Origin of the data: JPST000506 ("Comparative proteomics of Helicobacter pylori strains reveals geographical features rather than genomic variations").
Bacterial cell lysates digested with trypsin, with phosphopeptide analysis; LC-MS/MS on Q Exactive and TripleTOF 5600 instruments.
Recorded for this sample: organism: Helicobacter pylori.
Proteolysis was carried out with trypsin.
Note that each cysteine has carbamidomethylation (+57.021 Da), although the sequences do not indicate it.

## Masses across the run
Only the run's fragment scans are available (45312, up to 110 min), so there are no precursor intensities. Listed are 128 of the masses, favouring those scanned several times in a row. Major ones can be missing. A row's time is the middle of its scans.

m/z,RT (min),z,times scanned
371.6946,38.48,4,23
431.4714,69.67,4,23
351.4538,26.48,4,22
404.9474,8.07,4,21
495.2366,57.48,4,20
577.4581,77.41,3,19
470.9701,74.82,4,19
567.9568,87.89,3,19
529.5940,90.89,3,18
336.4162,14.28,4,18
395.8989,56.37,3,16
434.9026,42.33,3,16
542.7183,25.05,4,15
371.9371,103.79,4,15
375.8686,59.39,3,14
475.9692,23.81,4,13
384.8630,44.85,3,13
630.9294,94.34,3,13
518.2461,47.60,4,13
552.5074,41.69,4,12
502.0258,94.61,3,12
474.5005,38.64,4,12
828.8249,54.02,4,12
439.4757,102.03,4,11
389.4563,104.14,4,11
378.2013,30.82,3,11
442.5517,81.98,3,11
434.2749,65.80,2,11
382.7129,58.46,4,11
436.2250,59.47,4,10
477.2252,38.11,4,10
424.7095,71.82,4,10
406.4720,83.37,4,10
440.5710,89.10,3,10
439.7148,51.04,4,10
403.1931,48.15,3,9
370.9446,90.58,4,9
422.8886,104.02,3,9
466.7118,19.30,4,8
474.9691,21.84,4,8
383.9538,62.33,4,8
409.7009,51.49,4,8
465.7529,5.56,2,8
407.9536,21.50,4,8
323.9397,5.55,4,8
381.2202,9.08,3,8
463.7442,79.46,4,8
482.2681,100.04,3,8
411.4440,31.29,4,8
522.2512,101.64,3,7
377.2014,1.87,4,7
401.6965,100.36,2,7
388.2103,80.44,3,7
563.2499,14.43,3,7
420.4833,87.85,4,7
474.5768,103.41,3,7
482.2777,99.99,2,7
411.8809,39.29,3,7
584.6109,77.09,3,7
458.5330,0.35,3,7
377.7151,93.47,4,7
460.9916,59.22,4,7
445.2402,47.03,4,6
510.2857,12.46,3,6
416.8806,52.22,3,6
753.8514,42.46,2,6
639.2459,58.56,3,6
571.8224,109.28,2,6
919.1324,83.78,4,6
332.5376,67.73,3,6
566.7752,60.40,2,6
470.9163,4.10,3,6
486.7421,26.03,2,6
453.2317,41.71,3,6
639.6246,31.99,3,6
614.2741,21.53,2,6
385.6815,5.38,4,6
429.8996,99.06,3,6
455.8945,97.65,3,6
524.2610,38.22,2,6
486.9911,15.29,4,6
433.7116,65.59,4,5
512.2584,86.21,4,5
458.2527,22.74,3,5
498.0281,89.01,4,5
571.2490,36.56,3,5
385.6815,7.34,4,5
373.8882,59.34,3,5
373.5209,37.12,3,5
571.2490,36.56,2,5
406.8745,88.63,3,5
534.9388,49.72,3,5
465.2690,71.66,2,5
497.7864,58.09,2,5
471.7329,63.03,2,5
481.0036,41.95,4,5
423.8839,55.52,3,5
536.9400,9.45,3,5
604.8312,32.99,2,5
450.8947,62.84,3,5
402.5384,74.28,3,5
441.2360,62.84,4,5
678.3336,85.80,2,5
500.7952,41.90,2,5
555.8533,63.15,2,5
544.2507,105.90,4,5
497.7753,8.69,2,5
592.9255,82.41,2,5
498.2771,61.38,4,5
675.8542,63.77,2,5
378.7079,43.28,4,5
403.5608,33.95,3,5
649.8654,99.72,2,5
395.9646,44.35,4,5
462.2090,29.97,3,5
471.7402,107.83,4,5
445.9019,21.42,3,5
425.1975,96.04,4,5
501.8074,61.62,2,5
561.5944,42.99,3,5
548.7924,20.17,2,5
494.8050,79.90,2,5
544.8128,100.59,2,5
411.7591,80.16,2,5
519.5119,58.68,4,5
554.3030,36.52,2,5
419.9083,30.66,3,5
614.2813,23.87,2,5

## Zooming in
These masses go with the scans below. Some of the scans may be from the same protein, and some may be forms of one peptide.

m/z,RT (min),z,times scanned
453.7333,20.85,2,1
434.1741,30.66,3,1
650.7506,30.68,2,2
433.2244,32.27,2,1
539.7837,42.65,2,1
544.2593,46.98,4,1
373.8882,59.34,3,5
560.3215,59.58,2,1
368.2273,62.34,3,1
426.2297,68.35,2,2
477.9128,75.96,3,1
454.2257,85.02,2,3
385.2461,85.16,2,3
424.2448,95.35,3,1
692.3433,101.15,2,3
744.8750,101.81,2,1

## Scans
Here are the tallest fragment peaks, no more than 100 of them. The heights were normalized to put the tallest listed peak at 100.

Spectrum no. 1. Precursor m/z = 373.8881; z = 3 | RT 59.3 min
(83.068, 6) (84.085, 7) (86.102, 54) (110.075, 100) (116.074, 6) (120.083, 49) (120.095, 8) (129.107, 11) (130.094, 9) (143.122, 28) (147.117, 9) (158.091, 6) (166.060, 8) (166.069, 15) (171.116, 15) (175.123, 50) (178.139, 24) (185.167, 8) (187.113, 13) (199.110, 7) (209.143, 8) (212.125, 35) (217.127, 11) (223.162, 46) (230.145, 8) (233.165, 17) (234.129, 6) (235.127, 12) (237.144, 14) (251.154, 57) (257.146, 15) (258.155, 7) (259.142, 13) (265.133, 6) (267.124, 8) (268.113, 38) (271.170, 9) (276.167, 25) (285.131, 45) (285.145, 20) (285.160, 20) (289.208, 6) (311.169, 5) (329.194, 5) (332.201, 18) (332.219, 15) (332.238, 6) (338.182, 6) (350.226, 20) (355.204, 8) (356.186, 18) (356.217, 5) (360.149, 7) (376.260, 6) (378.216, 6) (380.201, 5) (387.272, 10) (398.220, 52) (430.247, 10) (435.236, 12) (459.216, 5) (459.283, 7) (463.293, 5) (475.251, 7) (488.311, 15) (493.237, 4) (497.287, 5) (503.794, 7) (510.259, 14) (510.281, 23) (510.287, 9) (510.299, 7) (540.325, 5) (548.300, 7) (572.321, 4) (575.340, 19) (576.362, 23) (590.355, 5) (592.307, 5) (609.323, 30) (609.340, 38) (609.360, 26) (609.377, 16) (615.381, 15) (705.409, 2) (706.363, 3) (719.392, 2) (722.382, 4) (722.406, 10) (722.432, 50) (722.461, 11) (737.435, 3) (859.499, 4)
Match: LFHLVHPTR - very high
From: Pantothenate synthetase (panC, A0A7K1NZE0)
Annotation:
mz,ion
398.22,b3
722.43,y6
120.08,imm(F)
609.34,y5
276.17,y2
510.28,y4
356.19,y3-NH3
233.17,a2
187.11,y3++
259.14,y2-NH3
435.24,int(VHPT)
430.25,y7++
355.20,y3-H2O
258.16,y2-H2O
158.09,y1-NH3
497.29,int(FHLV)
380.20,b3-H2O
859.50,y7
705.41,y6-NH3

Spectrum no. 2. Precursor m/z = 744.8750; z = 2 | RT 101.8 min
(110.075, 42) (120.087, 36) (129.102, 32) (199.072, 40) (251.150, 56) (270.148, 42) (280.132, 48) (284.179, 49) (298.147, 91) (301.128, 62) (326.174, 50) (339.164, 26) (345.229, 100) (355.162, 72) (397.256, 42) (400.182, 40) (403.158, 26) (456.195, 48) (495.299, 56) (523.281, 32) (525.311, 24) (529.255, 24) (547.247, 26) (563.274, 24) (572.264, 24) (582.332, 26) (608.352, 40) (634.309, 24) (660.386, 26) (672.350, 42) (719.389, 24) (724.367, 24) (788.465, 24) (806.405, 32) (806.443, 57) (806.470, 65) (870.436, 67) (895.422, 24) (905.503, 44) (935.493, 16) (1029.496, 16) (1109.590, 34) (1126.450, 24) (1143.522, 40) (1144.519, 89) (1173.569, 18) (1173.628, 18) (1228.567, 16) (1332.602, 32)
Match: ESVGFVPTM[Oxidation]GALHK - high
From: Pantothenate synthetase (panC, A0A7K1NZE0)
Annotation:
mz,ion
355.16,b4-H2O
870.44,y8
397.26,y3
672.35,y6
199.07,b2-H2O
608.35,y6-CH4SO
129.10,y1-H2O
525.31,y5
1173.63,y11

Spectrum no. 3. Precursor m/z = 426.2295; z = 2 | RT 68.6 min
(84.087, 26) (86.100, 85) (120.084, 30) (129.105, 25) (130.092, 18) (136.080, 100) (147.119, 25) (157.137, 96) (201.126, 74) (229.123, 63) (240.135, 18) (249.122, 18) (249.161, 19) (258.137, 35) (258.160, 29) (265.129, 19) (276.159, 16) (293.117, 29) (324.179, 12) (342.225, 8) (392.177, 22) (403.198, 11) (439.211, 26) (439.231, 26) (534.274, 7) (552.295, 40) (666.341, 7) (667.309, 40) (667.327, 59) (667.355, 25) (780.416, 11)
Match: ALDLYEK - high
From: Beta-lactamase (hcpA, A0AAE7P6U6)
Annotation:
mz,ion
667.33,y5
552.30,y4
439.21,y3
276.16,y2
780.42,y6

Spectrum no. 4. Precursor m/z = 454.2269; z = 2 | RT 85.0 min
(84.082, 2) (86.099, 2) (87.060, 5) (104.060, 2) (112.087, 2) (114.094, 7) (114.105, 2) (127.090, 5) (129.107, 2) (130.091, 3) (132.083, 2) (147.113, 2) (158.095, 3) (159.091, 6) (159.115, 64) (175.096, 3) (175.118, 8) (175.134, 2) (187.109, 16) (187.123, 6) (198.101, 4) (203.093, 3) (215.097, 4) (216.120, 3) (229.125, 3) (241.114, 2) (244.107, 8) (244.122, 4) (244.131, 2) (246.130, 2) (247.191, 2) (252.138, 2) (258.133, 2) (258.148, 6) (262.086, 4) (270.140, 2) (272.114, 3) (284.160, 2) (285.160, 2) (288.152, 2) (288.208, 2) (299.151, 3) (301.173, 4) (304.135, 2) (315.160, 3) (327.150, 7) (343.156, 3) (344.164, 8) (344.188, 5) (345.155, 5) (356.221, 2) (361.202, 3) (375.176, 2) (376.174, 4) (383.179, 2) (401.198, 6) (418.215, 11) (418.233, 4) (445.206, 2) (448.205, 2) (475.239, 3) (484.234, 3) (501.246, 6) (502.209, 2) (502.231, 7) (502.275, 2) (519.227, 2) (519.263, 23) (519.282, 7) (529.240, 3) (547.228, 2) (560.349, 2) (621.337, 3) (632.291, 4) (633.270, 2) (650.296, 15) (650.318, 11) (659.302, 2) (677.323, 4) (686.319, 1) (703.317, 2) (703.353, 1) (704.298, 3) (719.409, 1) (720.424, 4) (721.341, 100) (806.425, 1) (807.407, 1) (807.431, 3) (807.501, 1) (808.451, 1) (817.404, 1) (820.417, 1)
Match: SVAMTGWR - very high
From: Aminotransferase (aspB, A0A238GV96)
Annotation:
mz,ion
721.34,y6
159.12,a2
519.26,y4
187.11,b2
650.32,y5
418.22,y3
175.12,y1
159.09,imm(W)
401.20,y3-NH3
258.15,b3
345.16,int(TGW)
632.29,y5-H2O
158.10,y1-NH3
361.20,y2
529.24,b6-H2O
304.14,int(AMT)
112.09,imm(R-NH3)
633.27,y5-NH3
820.42,y7

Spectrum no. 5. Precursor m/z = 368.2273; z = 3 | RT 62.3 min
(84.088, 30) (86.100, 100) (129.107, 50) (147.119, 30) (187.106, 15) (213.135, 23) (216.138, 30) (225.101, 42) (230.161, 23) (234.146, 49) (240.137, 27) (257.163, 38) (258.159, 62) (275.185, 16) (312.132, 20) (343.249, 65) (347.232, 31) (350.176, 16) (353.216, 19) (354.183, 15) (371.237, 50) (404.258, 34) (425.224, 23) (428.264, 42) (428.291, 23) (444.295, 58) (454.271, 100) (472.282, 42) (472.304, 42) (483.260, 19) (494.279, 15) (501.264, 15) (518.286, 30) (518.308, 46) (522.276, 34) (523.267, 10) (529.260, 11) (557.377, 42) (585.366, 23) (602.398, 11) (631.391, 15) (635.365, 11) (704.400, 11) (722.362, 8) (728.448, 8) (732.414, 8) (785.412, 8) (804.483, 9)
Match: RTITINGLSK - very high
From: Aminotransferase (aspB, A0A238GV96)
Annotation:
mz,ion
454.27,b4-H2O
343.25,a3
258.16,b2
371.24,b3
234.15,y2
472.28,b4
404.26,y4
347.23,y3
216.14,y2-H2O
518.29,y5
230.16,a2
585.37,b5
501.26,y5-NH3
732.41,y7

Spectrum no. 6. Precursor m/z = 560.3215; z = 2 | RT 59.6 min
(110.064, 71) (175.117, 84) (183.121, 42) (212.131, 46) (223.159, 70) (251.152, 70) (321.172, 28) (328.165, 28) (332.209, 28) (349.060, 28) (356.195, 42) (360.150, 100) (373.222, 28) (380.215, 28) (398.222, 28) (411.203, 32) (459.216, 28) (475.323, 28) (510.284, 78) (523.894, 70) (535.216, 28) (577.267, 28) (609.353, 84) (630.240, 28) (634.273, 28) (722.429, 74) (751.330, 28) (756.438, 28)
The same neutral mass as scan 1, at another charge and at about the same time. The peaks in common include that scan's b3, y4, y5 and y6.
Match: LFHLVHPTR - very high
From: Pantothenate synthetase (panC, A0A7K1NZE0)
Annotation:
mz,ion
175.12,y1
609.35,y5
510.28,y4
722.43,y6
356.20,y3-NH3
373.22,y3
380.22,b3-H2O
398.22,b3

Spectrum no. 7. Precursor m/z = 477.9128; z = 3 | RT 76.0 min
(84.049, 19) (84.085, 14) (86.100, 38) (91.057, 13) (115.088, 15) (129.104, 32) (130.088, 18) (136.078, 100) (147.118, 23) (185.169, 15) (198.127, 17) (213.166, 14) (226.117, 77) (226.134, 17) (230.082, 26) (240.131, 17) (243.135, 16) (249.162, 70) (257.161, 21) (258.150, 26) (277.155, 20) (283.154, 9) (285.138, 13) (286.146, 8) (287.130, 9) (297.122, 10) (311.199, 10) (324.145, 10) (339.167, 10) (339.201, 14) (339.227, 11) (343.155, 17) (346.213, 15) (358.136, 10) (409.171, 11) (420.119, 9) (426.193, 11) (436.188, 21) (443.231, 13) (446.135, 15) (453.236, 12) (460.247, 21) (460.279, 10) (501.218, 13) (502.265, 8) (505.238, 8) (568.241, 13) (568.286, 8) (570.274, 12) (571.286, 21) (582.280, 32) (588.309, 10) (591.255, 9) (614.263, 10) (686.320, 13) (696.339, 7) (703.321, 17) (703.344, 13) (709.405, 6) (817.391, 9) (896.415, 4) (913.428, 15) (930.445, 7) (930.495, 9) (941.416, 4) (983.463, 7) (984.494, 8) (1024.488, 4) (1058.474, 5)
Match: YLPQLNDQNAQK - very high
From: Bifunctional protein GlmU (glmU, A0A7K1P3M2)
Annotation:
mz,ion
136.08,imm(Y)
249.16,a2
257.16,y2-H2O
460.25,y4
571.29,y5-NH3
277.16,b2
130.09,y1-NH3
913.43,y8-NH3
346.21,y3
339.20,int(LPQ)
686.32,y6-NH3
443.23,y4-NH3
703.34,y6
358.14,int(NDQ)
588.31,y5
817.39,y7
502.27,b4
286.15,y5-NH3++

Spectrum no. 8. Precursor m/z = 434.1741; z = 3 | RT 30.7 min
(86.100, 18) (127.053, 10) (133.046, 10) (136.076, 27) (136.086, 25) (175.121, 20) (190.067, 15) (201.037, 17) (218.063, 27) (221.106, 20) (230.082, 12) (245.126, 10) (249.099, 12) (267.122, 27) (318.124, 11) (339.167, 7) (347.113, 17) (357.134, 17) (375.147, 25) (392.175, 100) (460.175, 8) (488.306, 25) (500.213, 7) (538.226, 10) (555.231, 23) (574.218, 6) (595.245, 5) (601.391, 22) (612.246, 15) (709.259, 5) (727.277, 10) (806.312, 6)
Match: GCELNDGYGCR - very high
From: Beta-lactamase (hcpA, A0AAE7P6U6)
Annotation:
mz,ion
392.18,y3
136.08,imm(Y)
218.06,b2
375.15,y3-NH3
555.23,y4
175.12,y1
190.07,a2
612.25,y5
318.12,y2-NH3
727.28,y6
460.18,b4
574.22,b5
709.26,y6-H2O

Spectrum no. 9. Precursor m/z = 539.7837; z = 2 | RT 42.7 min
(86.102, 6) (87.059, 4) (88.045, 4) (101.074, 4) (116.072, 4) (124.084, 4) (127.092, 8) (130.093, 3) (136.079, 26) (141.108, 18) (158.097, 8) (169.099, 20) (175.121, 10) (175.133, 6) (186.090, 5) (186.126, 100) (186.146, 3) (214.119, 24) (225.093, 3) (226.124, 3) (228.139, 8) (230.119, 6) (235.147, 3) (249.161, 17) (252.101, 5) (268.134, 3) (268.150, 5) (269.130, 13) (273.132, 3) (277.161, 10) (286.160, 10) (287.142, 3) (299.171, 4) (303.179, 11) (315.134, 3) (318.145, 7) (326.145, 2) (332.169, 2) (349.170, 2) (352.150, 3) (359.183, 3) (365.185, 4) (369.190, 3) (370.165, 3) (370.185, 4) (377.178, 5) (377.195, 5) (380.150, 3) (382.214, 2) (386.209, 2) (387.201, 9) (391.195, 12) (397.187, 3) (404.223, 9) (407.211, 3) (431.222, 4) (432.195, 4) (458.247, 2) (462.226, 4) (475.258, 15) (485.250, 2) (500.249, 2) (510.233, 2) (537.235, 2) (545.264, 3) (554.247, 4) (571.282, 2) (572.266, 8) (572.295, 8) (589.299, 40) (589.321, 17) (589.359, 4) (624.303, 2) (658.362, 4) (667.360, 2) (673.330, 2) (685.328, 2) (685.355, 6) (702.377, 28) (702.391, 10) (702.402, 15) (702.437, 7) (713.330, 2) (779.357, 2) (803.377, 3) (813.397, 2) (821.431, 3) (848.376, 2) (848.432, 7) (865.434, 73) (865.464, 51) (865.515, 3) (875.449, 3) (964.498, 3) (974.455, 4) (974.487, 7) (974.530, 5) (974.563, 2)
Match: NVYLNATQR - very high
From: Pantothenate synthetase (panC, A0A7K1NZE0)
Annotation:
mz,ion
186.13,a2
865.46,y7
589.30,y5
214.12,b2
475.26,y4
303.18,y2
702.39,y6
175.12,y1
404.22,y3
387.20,y3-NH3
848.43,y7-NH3
685.36,y6-NH3
377.18,b3
299.17,int(LNA)
386.21,y3-H2O

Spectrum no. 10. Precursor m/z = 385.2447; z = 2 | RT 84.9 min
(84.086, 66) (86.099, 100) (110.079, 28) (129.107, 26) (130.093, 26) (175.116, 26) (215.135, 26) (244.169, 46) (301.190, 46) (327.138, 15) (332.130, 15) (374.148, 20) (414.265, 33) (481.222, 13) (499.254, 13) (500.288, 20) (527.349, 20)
Match: ELLLGPK - low; else EILLGPK - low
From: Outer membrane protein assembly factor BamA (bamA, O25369)
Annotation under the best match:
mz,ion
244.17,y2
301.19,y3
414.27,y4
215.14,a2
527.35,y5

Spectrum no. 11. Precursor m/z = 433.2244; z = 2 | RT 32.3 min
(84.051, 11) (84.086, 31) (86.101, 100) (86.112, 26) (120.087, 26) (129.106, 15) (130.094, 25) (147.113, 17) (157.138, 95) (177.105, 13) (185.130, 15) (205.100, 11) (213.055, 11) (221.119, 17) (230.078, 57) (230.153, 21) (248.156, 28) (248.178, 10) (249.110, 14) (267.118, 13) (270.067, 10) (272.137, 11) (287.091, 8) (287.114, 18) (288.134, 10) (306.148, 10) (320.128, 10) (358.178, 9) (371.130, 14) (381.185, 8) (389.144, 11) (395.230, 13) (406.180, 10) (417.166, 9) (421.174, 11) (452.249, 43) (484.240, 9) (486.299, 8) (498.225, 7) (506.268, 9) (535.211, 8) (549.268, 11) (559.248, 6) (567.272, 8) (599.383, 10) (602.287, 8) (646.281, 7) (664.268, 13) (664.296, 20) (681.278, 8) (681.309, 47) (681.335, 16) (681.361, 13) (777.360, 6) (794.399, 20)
Match: ALNDGFTK - very high
From: Aminotransferase (aspB, A0A238GV96)
Annotation:
mz,ion
681.31,y6
452.25,y4
248.16,y2
230.15,y2-H2O
664.30,y6-NH3
794.40,y7
147.11,y1
185.13,b2
395.23,y3
549.27,y5-H2O
567.27,y5

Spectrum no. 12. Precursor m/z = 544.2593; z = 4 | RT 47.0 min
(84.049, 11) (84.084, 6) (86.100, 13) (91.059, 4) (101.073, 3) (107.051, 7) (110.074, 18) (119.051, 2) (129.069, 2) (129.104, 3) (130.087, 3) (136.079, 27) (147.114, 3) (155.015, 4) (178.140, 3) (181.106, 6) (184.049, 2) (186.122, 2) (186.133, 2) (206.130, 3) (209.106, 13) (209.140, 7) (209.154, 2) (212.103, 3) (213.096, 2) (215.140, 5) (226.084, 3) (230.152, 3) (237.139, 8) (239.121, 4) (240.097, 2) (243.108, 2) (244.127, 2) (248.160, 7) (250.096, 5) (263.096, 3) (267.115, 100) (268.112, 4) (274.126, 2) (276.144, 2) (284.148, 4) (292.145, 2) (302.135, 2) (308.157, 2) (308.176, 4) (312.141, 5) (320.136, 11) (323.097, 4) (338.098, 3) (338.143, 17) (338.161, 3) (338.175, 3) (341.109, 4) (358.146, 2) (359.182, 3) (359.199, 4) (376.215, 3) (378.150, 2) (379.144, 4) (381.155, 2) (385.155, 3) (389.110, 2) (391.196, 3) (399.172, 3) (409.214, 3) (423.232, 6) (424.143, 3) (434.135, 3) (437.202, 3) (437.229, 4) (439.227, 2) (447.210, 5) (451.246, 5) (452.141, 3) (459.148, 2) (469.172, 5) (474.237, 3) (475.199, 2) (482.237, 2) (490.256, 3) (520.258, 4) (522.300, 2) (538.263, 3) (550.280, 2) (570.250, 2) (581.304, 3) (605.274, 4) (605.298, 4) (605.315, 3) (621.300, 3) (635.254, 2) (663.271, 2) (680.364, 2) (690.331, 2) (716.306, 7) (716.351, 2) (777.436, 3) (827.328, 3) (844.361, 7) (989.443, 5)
Match: no reliable match

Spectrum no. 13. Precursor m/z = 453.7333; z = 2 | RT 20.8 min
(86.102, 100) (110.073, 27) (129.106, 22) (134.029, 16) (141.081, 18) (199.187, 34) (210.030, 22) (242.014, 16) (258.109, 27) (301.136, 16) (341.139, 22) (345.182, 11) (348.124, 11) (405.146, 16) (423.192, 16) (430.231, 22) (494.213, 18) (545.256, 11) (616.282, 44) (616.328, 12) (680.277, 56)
Match: not identified

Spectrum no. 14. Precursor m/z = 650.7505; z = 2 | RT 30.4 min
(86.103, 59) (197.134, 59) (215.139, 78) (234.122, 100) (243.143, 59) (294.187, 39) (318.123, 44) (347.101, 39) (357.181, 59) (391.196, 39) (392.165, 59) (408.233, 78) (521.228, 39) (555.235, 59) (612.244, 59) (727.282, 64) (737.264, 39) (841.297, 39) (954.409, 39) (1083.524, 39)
Same neutral mass as scan 8, at another charge and at about the same time. Shared peaks include scan 8's y3, y4 and y6.
Match: GCELNDGYGCR - very high
From: Beta-lactamase (hcpA, A0AAE7P6U6)
Annotation:
mz,ion
727.28,y6
392.17,y3
555.24,y4
318.12,y2-NH3
347.10,b3
954.41,y8

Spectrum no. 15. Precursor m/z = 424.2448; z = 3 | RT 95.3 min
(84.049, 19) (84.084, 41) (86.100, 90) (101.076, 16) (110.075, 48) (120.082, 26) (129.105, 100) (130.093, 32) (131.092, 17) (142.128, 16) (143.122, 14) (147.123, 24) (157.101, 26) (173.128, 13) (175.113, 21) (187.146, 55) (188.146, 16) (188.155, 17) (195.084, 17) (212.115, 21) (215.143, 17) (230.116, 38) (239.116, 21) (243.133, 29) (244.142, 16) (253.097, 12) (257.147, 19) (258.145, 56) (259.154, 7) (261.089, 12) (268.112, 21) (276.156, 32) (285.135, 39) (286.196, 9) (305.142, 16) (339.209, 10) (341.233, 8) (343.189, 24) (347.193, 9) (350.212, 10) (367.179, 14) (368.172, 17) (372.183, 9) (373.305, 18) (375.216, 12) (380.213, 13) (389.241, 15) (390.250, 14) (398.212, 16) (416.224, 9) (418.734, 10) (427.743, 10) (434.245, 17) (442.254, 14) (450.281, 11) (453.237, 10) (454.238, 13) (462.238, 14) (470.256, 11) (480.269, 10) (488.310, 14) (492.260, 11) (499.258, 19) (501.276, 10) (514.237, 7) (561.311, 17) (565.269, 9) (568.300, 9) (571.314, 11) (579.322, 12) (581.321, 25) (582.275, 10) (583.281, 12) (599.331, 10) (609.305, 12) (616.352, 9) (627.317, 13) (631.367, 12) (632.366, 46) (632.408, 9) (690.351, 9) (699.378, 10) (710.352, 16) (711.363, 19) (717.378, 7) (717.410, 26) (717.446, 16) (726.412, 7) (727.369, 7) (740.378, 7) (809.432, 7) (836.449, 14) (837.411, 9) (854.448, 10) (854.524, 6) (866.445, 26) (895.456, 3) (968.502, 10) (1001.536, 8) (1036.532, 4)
Match: GVIFHTQIVEK - high
From: Bifunctional protein GlmU (glmU, A0A7K1P3M2)
Annotation:
mz,ion
129.11,a2
258.15,y2-H2O
276.16,y2
120.08,imm(F)
717.41,y6
488.31,y4
501.28,y8++
418.73,y7-H2O++
427.74,y7++
599.33,y5-NH3
1001.54,y8

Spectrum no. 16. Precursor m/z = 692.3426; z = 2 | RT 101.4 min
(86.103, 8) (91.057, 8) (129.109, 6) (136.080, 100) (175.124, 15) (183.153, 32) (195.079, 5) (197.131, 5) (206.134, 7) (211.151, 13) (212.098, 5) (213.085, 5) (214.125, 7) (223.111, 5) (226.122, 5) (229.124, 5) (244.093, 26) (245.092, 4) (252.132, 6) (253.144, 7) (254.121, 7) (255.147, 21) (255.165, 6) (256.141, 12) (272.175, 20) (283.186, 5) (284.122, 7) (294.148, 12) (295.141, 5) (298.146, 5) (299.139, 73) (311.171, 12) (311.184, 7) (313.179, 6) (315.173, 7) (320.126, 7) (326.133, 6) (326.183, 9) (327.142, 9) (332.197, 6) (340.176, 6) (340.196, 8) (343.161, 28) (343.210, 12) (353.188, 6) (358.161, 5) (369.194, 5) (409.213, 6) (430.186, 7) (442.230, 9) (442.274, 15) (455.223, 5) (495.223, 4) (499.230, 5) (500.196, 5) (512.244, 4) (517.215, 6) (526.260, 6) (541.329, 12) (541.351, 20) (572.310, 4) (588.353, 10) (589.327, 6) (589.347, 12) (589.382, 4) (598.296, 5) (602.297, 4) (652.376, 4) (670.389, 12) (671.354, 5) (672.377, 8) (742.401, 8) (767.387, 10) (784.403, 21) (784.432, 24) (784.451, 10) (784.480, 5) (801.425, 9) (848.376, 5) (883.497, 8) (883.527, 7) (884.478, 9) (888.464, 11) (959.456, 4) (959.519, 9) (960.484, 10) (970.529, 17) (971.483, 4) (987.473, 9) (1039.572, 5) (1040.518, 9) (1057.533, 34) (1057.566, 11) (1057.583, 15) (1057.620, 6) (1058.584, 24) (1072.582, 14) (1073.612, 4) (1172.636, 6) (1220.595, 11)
Match: YYSSVNEVVAPR - very high
From: a variant or close relative of Outer membrane protein assembly factor BamA (bamA, O25369)
Annotation:
mz,ion
299.14,a2
343.16,int(VNE)
784.43,y7
255.15,y2-NH3
541.35,y5
272.18,y2
970.53,y9
442.27,y4
343.21,y3
670.39,y6
1057.57,y10
326.18,y3-NH3
1040.52,y10-NH3
442.23,int(VNEV)
883.50,y8
1039.57,y10-H2O
652.38,y6-H2O
602.30,y11-NH3++

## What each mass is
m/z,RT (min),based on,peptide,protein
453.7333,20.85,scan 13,unknown,-
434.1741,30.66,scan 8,GCELNDGYGCR,hcpA
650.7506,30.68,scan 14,GCELNDGYGCR,hcpA
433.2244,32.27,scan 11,ALNDGFTK,aspB
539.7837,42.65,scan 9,NVYLNATQR,panC
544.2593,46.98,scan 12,unknown,-
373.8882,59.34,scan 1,LFHLVHPTR,panC
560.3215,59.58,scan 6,LFHLVHPTR,panC
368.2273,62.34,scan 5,RTITINGLSK,aspB
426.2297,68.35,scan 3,ALDLYEK,hcpA
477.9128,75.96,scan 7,YLPQLNDQNAQK,glmU
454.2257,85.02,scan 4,SVAMTGWR,aspB
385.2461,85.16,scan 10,ELLLGPK (I or L uncertain),bamA
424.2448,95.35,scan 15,GVIFHTQIVEK,glmU
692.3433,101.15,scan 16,YYSSVNEVVAPR,a variant or close relative of bamA
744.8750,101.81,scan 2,ESVGFVPTM[Oxidation]GALHK,panC

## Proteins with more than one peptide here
- Scans 1, 2, 6 and 9: 3 peptides of Pantothenate synthetase (panC, A0A7K1NZE0). These scans cover residues 19-32, 135-143 and 188-196 of its 276 residues.
- Scans 3, 8 and 14: 2 peptides of Beta-lactamase (hcpA, A0AAE7P6U6). These scans cover residues 91-101 and 156-162 of its 252 residues.
- Scans 4, 5 and 11: 3 peptides of Aminotransferase (aspB, A0A238GV96). These scans cover residues 55-62 and 227-244 of its 390 residues.
- Scans 7 and 15: 2 peptides of Bifunctional protein GlmU (glmU, A0A7K1P3M2). These scans cover residues 67-77 and 181-192 of its 433 residues.
- Scans 10 and 16: 2 peptides of Outer membrane protein assembly factor BamA (bamA, O25369) or of its close relatives.